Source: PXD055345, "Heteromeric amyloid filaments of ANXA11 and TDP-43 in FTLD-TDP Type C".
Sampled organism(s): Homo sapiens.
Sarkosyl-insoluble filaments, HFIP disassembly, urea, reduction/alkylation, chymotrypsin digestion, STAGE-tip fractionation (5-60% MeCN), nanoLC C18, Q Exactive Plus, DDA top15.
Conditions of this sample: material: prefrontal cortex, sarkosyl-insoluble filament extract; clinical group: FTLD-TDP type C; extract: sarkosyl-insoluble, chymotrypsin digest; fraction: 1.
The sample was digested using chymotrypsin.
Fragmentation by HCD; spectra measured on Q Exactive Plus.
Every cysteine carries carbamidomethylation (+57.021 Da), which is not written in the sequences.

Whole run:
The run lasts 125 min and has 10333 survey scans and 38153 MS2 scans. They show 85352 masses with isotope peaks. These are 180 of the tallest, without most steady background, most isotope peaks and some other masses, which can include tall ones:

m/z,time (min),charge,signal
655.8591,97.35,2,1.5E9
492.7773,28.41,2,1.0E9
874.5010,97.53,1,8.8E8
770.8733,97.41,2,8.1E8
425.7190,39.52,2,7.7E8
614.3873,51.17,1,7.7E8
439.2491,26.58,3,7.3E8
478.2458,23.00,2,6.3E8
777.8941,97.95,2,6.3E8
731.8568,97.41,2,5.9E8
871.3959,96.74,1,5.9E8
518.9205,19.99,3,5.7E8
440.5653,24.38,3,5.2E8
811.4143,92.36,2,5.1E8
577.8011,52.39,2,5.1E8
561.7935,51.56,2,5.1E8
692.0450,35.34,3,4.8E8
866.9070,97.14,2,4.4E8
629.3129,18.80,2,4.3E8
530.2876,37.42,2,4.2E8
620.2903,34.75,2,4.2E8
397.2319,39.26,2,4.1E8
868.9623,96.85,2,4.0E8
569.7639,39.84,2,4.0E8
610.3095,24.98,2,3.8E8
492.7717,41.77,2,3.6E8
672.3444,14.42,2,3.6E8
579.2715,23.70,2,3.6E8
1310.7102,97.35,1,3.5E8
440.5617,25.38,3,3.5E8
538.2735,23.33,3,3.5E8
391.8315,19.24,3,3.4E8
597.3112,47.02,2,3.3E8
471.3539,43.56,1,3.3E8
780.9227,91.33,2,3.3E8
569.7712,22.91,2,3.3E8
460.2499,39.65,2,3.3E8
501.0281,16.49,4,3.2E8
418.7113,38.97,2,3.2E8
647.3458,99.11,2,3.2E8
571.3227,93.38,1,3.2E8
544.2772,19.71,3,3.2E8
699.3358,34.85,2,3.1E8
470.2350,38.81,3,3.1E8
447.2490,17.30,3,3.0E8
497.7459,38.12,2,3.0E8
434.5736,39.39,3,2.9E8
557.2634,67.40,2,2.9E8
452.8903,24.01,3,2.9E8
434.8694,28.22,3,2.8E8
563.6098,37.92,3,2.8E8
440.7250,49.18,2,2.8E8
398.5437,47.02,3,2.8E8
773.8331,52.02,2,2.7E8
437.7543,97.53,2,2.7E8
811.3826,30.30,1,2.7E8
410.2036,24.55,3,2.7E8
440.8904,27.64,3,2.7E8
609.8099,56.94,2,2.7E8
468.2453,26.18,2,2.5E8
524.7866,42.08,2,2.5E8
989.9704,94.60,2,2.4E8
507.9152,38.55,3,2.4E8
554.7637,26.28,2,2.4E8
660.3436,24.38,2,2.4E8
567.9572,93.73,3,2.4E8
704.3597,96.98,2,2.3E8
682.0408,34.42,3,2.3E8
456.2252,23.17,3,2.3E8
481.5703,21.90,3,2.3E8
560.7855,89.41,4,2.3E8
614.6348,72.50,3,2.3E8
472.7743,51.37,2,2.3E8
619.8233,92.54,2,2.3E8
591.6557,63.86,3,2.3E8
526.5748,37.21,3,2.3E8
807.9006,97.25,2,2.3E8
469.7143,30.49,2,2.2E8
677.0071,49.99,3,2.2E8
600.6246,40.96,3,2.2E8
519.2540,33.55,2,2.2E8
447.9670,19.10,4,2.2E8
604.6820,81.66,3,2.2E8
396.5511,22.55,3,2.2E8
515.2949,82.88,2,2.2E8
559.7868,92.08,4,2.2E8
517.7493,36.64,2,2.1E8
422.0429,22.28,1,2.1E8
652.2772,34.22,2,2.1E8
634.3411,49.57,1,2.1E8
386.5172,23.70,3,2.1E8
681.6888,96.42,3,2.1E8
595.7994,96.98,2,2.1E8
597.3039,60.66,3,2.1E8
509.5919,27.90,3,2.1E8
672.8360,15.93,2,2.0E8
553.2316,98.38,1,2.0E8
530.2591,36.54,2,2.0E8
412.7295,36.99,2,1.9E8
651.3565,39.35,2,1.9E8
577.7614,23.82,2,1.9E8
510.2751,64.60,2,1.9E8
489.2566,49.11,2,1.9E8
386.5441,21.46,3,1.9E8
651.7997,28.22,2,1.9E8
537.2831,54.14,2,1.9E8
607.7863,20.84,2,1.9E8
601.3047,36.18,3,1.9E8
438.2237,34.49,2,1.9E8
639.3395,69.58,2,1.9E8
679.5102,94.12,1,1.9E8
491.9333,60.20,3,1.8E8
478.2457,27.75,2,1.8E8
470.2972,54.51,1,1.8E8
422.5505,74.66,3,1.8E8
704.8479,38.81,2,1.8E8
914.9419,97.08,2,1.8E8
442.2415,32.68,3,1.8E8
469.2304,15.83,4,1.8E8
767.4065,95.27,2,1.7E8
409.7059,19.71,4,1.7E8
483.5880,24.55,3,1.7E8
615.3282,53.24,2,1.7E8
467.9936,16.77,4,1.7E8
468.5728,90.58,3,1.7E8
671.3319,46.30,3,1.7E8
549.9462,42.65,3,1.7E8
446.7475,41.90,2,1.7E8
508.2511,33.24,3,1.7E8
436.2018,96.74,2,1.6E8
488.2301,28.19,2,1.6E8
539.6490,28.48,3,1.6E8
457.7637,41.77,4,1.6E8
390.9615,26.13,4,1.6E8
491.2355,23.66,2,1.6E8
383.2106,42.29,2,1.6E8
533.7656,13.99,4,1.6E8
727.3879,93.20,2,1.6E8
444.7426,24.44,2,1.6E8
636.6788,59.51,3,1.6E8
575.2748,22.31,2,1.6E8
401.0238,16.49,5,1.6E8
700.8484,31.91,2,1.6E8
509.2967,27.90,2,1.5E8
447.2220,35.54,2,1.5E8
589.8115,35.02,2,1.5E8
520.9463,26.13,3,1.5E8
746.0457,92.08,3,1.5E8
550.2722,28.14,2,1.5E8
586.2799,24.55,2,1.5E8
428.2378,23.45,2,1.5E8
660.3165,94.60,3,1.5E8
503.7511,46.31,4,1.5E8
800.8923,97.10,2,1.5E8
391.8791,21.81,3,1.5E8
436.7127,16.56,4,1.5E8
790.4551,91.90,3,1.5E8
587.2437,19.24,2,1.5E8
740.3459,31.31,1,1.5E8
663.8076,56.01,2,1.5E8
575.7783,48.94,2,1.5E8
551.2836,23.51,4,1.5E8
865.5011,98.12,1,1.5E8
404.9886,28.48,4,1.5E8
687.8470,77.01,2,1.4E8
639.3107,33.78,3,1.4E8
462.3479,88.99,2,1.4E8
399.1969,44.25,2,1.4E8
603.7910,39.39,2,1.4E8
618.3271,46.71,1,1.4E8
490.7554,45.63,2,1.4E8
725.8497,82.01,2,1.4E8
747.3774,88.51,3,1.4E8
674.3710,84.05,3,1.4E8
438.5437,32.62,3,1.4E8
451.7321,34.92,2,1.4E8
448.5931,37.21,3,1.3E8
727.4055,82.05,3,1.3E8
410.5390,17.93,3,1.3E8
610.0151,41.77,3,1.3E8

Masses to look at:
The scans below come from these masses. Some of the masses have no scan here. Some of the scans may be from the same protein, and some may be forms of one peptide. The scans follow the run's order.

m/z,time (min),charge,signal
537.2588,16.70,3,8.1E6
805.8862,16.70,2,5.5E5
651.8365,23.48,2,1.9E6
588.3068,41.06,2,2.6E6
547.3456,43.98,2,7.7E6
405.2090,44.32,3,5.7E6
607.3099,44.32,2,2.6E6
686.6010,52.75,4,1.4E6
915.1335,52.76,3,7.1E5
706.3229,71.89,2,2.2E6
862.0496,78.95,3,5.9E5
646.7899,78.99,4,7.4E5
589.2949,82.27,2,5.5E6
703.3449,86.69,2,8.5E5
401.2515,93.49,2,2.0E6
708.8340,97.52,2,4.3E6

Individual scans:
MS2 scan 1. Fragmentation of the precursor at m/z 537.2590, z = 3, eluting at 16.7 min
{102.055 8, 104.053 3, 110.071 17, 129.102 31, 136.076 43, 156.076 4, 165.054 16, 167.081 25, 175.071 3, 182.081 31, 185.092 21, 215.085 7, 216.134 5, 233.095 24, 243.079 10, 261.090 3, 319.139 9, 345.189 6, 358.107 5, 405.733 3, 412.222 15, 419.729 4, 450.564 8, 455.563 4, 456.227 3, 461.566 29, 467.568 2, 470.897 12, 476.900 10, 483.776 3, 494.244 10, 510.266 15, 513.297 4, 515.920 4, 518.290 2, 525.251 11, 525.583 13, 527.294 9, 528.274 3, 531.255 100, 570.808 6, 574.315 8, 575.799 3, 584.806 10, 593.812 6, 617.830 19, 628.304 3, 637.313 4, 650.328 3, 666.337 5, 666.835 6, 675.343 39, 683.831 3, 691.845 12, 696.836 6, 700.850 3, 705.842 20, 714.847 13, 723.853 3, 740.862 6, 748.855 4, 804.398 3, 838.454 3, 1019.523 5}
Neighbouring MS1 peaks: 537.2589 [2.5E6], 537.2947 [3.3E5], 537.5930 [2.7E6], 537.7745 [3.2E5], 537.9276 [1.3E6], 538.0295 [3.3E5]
Match: EMDSKSKDRITHY (near certain)
From: Phytanoyl-CoA hydroxylase-interacting protein-like (PHYHIPL, Q96FC7)
Peak annotations: a1 at 102.055, immonium M at 104.053, immonium H at 110.071, immonium Y at 136.076, y1 at 182.081, SK internal at 216.134, a2 at 233.095, b2-H2O at 243.079, b2 at 261.090, y2 at 319.139, y5^2+ at 345.189, b3-H2O at 358.107, y10^3+ at 412.222, y11^3+ at 450.564, y12^3+ at 494.244, y8^2+ at 510.266, precursor-H2O^3+ at 531.255, y9^2+ at 574.315, y10^2+ at 617.830, b11-H2O^2+ at 637.313, y11-H2O^2+ at 666.337, y11-NH3^2+ at 666.835, y11^2+ at 675.343, b12-H2O^2+ at 705.842, b12^2+ at 714.847, y12^2+ at 740.862, y6 at 804.398, y8 at 1019.523

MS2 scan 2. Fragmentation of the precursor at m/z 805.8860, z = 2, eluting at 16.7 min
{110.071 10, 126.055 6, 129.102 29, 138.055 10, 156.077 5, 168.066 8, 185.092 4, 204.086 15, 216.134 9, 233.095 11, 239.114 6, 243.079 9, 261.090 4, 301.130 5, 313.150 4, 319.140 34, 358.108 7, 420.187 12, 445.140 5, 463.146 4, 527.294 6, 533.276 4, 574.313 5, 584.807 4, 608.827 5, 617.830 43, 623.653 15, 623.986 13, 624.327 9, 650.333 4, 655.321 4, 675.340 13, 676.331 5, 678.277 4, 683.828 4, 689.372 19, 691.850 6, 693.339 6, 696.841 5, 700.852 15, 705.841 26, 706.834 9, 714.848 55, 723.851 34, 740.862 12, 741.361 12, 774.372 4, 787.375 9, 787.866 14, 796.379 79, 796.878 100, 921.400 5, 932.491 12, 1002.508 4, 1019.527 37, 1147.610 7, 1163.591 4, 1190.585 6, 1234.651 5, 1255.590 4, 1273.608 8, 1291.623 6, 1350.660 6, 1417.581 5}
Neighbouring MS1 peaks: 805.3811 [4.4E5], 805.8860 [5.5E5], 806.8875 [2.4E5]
Match: EMDSKSKDRITHY picked at isotope +1 (near certain)
From: Phytanoyl-CoA hydroxylase-interacting protein-like (PHYHIPL, Q96FC7)
Peak annotations: immonium H at 110.071, SK internal at 216.134, a2 at 233.095, TH internal at 239.114, b2-H2O at 243.079, b2 at 261.090, y2-H2O at 301.130, y2 at 319.140, b3-H2O at 358.108, y3 at 420.187, b4-H2O at 445.140, b4 at 463.146, y4 at 533.276, y9^2+ at 574.313, y10-H2O^2+ at 608.827, y10^2+ at 617.830, y11^2+ at 675.340, b6 at 678.277, y5 at 689.372, b12-H2O^2+ at 705.841, b12^2+ at 714.848, y12^2+ at 740.862, y12^2+ isotope at 741.361, y6-NH3 at 787.375, precursor-H2O^2+ at 796.379, precursor-NH3^2+ at 796.878, b8 at 921.400, y7 at 932.491, y8-NH3 at 1002.508, y8 at 1019.527, y9 at 1147.610, b10 at 1190.585, y10 at 1234.651, b11-H2O at 1273.608, b11 at 1291.623

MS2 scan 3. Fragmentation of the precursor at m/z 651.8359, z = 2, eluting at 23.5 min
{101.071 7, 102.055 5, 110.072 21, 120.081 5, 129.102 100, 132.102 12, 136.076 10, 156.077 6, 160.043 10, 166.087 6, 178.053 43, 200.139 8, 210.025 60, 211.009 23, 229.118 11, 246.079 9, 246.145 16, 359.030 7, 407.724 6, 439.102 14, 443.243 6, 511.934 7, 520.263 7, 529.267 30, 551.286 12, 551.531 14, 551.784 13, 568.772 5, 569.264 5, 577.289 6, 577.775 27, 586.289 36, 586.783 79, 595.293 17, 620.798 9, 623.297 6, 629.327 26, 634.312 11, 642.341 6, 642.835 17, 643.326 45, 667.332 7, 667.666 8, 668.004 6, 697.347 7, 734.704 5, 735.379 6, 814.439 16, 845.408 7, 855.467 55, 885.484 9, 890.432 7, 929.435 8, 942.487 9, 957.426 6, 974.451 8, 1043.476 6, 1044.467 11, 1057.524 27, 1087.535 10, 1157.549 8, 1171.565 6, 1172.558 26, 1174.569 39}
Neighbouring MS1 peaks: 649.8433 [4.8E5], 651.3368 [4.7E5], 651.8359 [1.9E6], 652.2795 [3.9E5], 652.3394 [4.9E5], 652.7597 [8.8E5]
Match: no peptide assigned

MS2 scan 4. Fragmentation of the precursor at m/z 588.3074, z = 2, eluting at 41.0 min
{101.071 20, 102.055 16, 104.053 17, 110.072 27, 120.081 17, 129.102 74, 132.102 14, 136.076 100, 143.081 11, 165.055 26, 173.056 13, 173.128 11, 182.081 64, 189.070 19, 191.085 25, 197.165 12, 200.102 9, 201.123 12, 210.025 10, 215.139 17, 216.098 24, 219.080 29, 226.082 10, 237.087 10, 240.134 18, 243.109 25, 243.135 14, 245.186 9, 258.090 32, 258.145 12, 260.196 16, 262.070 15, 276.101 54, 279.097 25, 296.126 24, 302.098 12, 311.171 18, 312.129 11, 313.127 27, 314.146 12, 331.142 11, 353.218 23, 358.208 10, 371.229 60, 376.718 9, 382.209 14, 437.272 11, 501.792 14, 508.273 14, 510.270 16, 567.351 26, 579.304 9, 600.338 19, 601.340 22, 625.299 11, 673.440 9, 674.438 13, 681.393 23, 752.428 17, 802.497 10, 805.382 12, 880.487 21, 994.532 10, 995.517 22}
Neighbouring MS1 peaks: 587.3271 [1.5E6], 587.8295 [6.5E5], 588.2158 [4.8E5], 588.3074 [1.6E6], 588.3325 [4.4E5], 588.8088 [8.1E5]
Match: KELPVNAQNY (near certain)
From: Adenylosuccinate synthetase isozyme 2 (ADSS2, P30520)
Peak annotations: immonium Q at 101.071, immonium E at 102.055, immonium Y at 136.076, y1 at 182.081, b2-H2O at 240.134, b2 at 258.145, y2-NH3 at 279.097, y2 at 296.126, PVN internal at 311.171, NAQ internal at 314.146, b3-H2O at 353.218, b3 at 371.229, b7^2+ at 376.718, PVNA internal at 382.209, PVNAQ internal at 510.270, b5 at 567.351, precursor-H2O^2+ at 579.304, b6 at 681.393, b7 at 752.428, y7 at 805.382, b8 at 880.487, b9 at 994.532

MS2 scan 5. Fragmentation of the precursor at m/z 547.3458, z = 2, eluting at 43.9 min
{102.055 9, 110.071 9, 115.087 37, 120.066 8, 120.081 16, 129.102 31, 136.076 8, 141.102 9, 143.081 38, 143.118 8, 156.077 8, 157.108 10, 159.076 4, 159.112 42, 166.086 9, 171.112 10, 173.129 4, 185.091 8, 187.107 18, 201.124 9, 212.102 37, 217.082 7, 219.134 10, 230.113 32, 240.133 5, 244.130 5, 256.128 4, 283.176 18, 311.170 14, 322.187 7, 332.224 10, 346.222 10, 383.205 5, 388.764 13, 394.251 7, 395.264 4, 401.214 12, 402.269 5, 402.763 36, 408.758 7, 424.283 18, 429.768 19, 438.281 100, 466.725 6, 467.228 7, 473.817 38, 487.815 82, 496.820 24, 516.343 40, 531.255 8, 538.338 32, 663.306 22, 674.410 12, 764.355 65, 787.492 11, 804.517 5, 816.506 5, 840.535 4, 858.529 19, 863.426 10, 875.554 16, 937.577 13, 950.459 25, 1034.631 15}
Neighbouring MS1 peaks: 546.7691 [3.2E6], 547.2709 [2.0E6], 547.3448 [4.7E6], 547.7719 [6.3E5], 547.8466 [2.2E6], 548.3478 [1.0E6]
Match: RPRAPIIAVT (near certain)
From: Pyruvate kinase PKM (PKM, P14618)
Peak annotations: y1-H2O at 102.055, y1 at 120.066, y2-H2O at 201.124, y2 at 219.134, b6^2+ at 346.222, b7-NH3^2+ at 394.251, APII internal at 395.264, b7^2+ at 402.763, b8-NH3^2+ at 429.768, b8^2+ at 438.281, b9^2+ at 487.815, y5 at 516.343, precursor-H2O^2+ at 538.338, b6-NH3 at 674.410, b7-NH3 at 787.492, b7 at 804.517, y8 at 840.535, b8-NH3 at 858.529, b8 at 875.554, y9 at 937.577

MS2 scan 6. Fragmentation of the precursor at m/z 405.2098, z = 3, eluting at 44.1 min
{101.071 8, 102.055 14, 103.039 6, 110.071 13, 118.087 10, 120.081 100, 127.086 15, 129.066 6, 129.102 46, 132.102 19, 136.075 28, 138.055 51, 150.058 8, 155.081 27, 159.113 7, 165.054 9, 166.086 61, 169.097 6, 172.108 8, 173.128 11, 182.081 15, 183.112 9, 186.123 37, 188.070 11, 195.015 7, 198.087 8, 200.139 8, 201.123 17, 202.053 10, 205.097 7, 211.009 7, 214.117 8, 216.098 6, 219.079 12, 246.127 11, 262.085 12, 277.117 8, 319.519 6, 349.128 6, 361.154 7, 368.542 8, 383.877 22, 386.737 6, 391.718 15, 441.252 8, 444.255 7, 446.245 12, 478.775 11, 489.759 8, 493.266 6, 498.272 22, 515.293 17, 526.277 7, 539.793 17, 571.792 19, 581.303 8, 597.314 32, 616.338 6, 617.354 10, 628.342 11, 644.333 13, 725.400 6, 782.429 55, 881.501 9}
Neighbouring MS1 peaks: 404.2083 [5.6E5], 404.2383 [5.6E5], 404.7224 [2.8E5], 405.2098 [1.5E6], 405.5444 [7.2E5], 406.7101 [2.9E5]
Match: AM(+15.99)NVGKARGFF (near certain)
From: Pyruvate kinase PKM (PKM, P14618)
Peak annotations: immonium F at 120.081, b2-CH4SO at 155.081, y1 at 166.086, b2 at 219.079, M(+15.99)NV internal at 361.154, precursor-CH4SO^3+ at 383.877, y7^2+ at 391.718, y8^2+ at 441.252, y9-NH3^2+ at 489.759, y9^2+ at 498.272, y4 at 526.277, y10-CH4SO^2+ at 539.793, y10^2+ at 571.792, y5 at 597.314, y6 at 725.400, y7 at 782.429, y8 at 881.501

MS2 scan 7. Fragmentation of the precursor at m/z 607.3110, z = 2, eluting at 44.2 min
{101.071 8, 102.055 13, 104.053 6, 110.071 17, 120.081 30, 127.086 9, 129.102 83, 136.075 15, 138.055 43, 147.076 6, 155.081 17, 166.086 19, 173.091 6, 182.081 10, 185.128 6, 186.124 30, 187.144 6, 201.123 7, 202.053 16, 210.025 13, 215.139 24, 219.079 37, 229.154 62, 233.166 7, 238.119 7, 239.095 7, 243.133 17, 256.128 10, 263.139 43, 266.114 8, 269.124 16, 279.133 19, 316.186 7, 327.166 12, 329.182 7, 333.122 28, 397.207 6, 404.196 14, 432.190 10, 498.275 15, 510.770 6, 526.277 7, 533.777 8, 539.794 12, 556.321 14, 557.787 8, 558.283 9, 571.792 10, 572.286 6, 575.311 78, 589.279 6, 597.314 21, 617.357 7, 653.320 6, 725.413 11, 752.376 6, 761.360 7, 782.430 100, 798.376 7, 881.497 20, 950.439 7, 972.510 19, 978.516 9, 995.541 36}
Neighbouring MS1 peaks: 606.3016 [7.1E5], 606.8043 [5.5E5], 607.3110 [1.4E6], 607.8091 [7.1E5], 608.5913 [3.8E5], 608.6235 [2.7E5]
The same neutral mass as scan 6, in a different charge state and at about the same time. The peaks in common include scan 6's y1, y4, y5, y6, y7, y8, y9^2+ and y10^2+.
Match: AM(+15.99)NVGKARGFF (near certain)
From: Pyruvate kinase PKM (PKM, P14618)
Peak annotations: immonium M at 104.053, immonium F at 120.081, b2-CH4SO at 155.081, y1 at 166.086, b2 at 219.079, b3-CH4SO at 269.124, b3 at 333.122, a4 at 404.196, b4 at 432.190, y9^2+ at 498.275, y4 at 526.277, y10-CH4SO^2+ at 539.794, y10^2+ at 571.792, precursor-CH4SO^2+ at 575.311, y5 at 597.314, y6 at 725.413, y7 at 782.430, y8 at 881.497, y9-NH3 at 978.516, y9 at 995.541

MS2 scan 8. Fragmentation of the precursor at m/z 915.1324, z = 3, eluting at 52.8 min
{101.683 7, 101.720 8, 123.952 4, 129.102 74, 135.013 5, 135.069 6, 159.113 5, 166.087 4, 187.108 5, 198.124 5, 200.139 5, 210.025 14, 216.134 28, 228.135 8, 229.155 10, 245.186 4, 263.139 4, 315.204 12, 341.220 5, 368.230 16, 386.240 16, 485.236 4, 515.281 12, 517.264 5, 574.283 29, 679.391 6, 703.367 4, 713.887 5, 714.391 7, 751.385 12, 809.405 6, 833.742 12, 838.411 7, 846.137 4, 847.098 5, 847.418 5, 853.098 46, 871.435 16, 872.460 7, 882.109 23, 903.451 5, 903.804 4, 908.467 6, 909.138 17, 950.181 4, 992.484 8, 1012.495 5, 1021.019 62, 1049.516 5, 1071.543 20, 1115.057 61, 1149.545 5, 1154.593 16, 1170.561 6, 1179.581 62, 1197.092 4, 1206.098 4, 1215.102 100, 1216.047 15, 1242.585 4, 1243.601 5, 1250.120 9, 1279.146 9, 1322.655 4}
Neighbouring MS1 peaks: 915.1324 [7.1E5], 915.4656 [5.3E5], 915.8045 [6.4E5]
Match: VSKAESTPEIAEQRGERDSQTQAIL (very likely)
From: COP9 signalosome complex subunit 1 (GPS1, Q13098)
Peak annotations: a2 at 159.113, b2 at 187.108, SK-H2O internal at 198.124, KA internal at 200.139, SK internal at 216.134, y2 at 245.186, b3 at 315.204, b4-H2O at 368.230, b4 at 386.240, b5 at 515.281, b7 at 703.367, y13^2+ at 751.385, y23^3+ at 853.098, y24^3+ at 882.109, precursor-H2O^3+ at 909.138, b18^2+ at 992.484, y18-NH3^2+ at 1012.495, y18^2+ at 1021.019, y19^2+ at 1071.543, y20^2+ at 1115.057, y21-H2O^2+ at 1170.561, y21^2+ at 1179.581, y22^2+ at 1215.102, b23^2+ at 1250.120, y23^2+ at 1279.146, y24^2+ at 1322.655

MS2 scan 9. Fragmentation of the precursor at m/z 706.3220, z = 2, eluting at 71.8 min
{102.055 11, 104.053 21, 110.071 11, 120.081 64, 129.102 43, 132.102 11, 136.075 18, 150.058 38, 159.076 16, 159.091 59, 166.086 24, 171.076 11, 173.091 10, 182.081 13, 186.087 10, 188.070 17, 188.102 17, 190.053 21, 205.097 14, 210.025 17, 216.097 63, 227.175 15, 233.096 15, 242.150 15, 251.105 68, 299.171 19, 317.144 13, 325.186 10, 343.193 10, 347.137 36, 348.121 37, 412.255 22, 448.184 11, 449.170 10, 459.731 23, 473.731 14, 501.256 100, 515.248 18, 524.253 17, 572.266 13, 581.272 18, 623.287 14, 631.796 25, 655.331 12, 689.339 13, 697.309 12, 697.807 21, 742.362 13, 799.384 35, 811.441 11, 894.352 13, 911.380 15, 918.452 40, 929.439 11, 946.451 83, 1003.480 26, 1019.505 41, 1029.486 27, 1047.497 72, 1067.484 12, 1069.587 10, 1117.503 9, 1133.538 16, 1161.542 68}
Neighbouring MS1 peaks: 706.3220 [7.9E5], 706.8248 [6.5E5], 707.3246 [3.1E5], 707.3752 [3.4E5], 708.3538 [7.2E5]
Match: TGWRPGSGFTNTM (near certain)
From: Pyruvate kinase PKM (PKM, P14618)
Peak annotations: immonium M at 104.053, immonium F at 120.081, y1 at 150.058, b2 at 159.076, immonium W at 159.091, TN-CO internal at 188.102, GF internal at 205.097, TN internal at 216.097, y2-H2O at 233.096, y2 at 251.105, TNT internal at 317.144, y3-H2O at 347.137, y3-NH3 at 348.121, y4-H2O at 448.184, y4-NH3 at 449.170, b9^2+ at 473.731, b4 at 501.256, b10-H2O^2+ at 515.248, b10^2+ at 524.253, b11-H2O^2+ at 572.266, b11^2+ at 581.272, b12-NH3^2+ at 623.287, b12^2+ at 631.796, b6 at 655.331, precursor-NH3^2+ at 697.807, b7 at 742.362, b8 at 799.384, a9 at 918.452, b9 at 946.451, a10 at 1019.505, b10-H2O at 1029.486, b10 at 1047.497, y10 at 1067.484, b11 at 1161.542

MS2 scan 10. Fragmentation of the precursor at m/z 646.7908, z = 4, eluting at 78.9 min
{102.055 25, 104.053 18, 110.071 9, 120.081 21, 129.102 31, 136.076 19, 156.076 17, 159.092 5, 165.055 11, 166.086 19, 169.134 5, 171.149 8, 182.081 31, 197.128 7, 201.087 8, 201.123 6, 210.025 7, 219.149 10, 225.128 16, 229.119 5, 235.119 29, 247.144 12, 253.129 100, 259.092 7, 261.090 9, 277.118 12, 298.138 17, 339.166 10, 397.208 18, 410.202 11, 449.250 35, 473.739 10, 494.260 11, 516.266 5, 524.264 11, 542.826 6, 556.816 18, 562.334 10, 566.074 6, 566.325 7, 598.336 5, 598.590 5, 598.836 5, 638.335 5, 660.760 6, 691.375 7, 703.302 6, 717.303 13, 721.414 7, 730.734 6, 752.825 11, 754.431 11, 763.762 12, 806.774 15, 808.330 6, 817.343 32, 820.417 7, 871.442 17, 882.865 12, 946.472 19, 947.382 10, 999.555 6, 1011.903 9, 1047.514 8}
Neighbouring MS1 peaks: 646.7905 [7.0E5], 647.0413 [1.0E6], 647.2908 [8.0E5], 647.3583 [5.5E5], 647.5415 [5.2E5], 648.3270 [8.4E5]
Match: CDRDGNKSQDSGIAEMEELPVPH (very likely)
From: Phytanoyl-CoA hydroxylase-interacting protein-like (PHYHIPL, Q96FC7)
Peak annotations: immonium E at 102.055, immonium M at 104.053, immonium H at 110.071, y1 at 156.076, y4^2+ at 225.128, y2-H2O at 235.119, y2 at 253.129, y4 at 449.250, y5 at 562.334, b12^2+ at 660.760, y6 at 691.375, b13^2+ at 717.303, b14^2+ at 752.825, b15-H2O^2+ at 808.330, b15^2+ at 817.343, y7 at 820.417, b16^2+ at 882.865, b17^2+ at 947.382, b18^2+ at 1011.903

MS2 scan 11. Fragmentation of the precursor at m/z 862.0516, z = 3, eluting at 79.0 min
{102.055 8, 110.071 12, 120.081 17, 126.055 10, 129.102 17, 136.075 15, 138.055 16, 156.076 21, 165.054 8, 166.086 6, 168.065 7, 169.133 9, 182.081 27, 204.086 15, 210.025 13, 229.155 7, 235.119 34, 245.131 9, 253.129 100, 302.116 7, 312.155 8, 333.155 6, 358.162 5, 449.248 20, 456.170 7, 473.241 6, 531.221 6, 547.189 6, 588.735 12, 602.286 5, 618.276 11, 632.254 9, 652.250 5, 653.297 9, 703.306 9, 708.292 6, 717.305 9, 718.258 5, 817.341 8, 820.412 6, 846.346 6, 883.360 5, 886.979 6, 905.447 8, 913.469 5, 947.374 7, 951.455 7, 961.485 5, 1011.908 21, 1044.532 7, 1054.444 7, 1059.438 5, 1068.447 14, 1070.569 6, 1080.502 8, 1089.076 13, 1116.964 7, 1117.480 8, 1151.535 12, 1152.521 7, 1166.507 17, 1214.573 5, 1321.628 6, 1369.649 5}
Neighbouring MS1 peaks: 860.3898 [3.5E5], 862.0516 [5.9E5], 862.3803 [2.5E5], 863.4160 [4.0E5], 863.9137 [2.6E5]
The same neutral mass as scan 10, at another charge and at about the same time. The peaks in common include scan 10's b13^2+, b15^2+, b17^2+, b18^2+, y1, y2, y4 and y7.
Match: CDRDGNKSQDSGIAEMEELPVPH (near certain)
From: Phytanoyl-CoA hydroxylase-interacting protein-like (PHYHIPL, Q96FC7)
Peak annotations: immonium E at 102.055, immonium H at 110.071, y1 at 156.076, y2-H2O at 235.119, y2 at 253.129, y4 at 449.248, b9^2+ at 531.221, b4 at 547.189, b10^2+ at 588.735, b11^2+ at 632.254, b12-NH3^2+ at 652.250, b13-H2O^2+ at 708.292, b13^2+ at 717.305, b6 at 718.258, b15^2+ at 817.341, y7 at 820.412, b7 at 846.346, b17^2+ at 947.374, y8 at 951.455, b18^2+ at 1011.908, b19-H2O^2+ at 1059.438, b19^2+ at 1068.447, y9 at 1080.502, b20^2+ at 1116.964, y10 at 1151.535, b21^2+ at 1166.507, y12 at 1321.628

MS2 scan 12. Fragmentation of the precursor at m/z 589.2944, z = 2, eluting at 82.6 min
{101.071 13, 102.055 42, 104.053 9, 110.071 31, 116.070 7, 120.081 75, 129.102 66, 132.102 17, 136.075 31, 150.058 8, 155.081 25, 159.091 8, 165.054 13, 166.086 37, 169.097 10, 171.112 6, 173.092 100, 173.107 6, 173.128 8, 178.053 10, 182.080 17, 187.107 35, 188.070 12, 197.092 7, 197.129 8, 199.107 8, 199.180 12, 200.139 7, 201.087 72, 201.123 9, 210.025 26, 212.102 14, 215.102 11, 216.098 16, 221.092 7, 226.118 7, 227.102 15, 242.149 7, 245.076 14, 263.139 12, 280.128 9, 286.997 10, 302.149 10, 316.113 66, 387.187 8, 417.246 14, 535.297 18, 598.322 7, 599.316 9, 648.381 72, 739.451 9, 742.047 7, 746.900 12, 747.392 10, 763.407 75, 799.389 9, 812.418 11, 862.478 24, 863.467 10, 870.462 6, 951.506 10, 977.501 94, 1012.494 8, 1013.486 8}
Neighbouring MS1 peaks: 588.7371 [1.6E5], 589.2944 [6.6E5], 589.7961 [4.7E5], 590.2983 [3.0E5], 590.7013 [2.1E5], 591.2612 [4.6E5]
Match: AEDVDLRVNF (near certain)
From: Pyruvate kinase PKM (PKM, P14618)
Peak annotations: immonium E at 102.055, immonium F at 120.081, y1 at 166.086, a2 at 173.092, DV-CO internal at 187.107, b2 at 201.087, DV internal at 215.102, ED internal at 245.076, y2 at 280.128, b3 at 316.113, y4 at 535.297, y5 at 648.381, y6 at 763.407, b7 at 799.389, y7 at 862.478, y8 at 977.501, b9 at 1012.494

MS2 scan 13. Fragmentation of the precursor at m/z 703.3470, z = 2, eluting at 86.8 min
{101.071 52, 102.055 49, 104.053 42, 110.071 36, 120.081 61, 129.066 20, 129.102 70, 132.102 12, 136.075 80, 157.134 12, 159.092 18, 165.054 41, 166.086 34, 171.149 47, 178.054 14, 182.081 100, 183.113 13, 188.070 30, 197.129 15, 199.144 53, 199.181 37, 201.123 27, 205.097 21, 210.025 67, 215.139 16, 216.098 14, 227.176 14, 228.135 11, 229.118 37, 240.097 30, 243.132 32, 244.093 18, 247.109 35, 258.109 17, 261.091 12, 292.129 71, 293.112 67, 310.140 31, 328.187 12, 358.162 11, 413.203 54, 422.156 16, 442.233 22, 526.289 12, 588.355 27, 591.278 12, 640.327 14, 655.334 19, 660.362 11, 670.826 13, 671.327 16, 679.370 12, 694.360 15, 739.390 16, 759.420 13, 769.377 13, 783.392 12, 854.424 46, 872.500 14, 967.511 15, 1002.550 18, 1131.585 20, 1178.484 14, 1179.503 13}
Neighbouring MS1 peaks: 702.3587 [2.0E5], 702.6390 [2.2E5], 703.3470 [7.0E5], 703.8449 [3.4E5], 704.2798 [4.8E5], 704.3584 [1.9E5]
Match: VVENPSLDLEQY (near certain)
From: COP9 signalosome complex subunit 1 (GPS1, Q13098)
Peak annotations: immonium Q at 101.071, immonium E at 102.055, immonium Y at 136.075, a2 at 171.149, y1 at 182.081, b2 at 199.144, y2-H2O at 292.129, y2-NH3 at 293.112, y2 at 310.140, b3 at 328.187, DLE internal at 358.162, PSLD internal at 413.203, y3-NH3 at 422.156, b4 at 442.233, PSLDL internal at 526.289, PSLDLE internal at 655.334, b7 at 739.390, b8 at 854.424, b9 at 967.511

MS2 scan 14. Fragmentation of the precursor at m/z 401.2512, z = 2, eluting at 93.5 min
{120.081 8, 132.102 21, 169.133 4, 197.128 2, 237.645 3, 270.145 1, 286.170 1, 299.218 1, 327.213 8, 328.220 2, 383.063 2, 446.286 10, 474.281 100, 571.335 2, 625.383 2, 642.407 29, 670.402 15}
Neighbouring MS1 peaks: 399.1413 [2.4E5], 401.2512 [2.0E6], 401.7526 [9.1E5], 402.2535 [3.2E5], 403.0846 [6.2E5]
Match: RGIFPVL (near certain)
From: Pyruvate kinase PKM (PKM, P14618)
Peak annotations: immonium F at 120.081, y1 at 132.102, PV-CO internal at 169.133, PV internal at 197.128, b4^2+ at 237.645, b5^2+ at 286.170, a3 at 299.218, b3 at 327.213, y3 at 328.220, a4 at 446.286, b4 at 474.281, b5 at 571.335, a6 at 642.407, b6 at 670.402

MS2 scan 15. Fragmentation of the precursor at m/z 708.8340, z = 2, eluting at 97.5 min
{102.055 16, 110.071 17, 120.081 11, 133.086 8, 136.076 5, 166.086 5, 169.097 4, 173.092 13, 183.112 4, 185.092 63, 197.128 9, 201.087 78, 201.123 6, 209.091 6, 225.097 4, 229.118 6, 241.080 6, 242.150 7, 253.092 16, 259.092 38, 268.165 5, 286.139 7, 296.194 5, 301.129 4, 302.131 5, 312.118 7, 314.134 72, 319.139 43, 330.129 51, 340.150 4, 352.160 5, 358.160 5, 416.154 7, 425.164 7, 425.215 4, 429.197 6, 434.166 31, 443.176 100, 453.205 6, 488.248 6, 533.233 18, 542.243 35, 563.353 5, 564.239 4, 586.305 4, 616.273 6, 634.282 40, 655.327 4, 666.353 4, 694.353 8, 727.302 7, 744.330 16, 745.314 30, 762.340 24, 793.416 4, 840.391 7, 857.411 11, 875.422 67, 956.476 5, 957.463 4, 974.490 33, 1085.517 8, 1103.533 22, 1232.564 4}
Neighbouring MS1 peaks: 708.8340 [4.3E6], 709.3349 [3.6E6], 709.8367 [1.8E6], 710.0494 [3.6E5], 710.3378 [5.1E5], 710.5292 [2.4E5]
Match: (+42.01)-AAEEVLQTVDHY (near certain)
From: Protein bicaudal D homolog 1 (BICD1, Q96G01)
Peak annotations: immonium E at 102.055, immonium H at 110.071, immonium Y at 136.076, AE-CO internal at 173.092, TV-H2O internal at 183.112, b2 at 185.092, AE internal at 201.087, TV internal at 201.123, DH-CO internal at 225.097, EV internal at 229.118, EE-H2O internal at 241.080, LQ internal at 242.150, DH internal at 253.092, EE internal at 259.092, a3 at 286.139, y2-H2O at 301.129, AEE-H2O internal at 312.118, b3 at 314.134, y2 at 319.139, AEE internal at 330.129, EEV-H2O internal at 340.150, VDH internal at 352.160, EEV internal at 358.160, y3-H2O at 416.154, b4-H2O at 425.164, AEEV internal at 429.197, y3 at 434.166, b4 at 443.176, TVDH internal at 453.205, y4 at 533.233, b5 at 542.243, y5-H2O at 616.273, y5 at 634.282, b6 at 655.327, y6-H2O at 744.330, y6-NH3 at 745.314, y6 at 762.340, y7-H2O at 857.411, y7 at 875.422, y8-H2O at 956.476, y8-NH3 at 957.463, y8 at 974.490, y9-H2O at 1085.517, y9 at 1103.533

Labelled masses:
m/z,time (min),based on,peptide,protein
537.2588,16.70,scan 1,EMDSKSKDRITHY,PHYHIPL
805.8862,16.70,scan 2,EMDSKSKDRITHY picked at isotope +1,PHYHIPL
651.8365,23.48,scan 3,not assigned,-
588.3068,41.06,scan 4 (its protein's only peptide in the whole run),KELPVNAQNY,ADSS2 (rests on one peptide)
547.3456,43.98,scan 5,RPRAPIIAVT,PKM
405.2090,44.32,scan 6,AM(+15.99)NVGKARGFF,PKM
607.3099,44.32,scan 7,AM(+15.99)NVGKARGFF,PKM
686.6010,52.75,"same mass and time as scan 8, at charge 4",VSKAESTPEIAEQRGERDSQTQAIL,GPS1
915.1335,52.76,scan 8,VSKAESTPEIAEQRGERDSQTQAIL,GPS1
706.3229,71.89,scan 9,TGWRPGSGFTNTM,PKM
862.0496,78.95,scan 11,CDRDGNKSQDSGIAEMEELPVPH,PHYHIPL
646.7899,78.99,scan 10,CDRDGNKSQDSGIAEMEELPVPH,PHYHIPL
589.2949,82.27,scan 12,AEDVDLRVNF,PKM
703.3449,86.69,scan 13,VVENPSLDLEQY,GPS1
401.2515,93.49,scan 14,RGIFPVL,PKM
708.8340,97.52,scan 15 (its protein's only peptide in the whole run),(+42.01)-AAEEVLQTVDHY,BICD1 (rests on one peptide)

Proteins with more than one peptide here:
- Scans 1, 2, 10 and 11: 2 peptides of Phytanoyl-CoA hydroxylase-interacting protein-like (PHYHIPL, Q96FC7). These scans cover residues 32-54 and 71-83 of its 376 residues.
- Scans 5, 6, 7, 9, 12 and 14: 5 peptides of Pyruvate kinase PKM (PKM, P14618). These scans cover residues 445-454, 467-473, 483-503 and 513-525 of its 531 residues.
- Scans 8 and 13: 2 peptides of COP9 signalosome complex subunit 1 (GPS1, Q13098). These scans cover residues 36-47 and 222-246 of its 491 residues.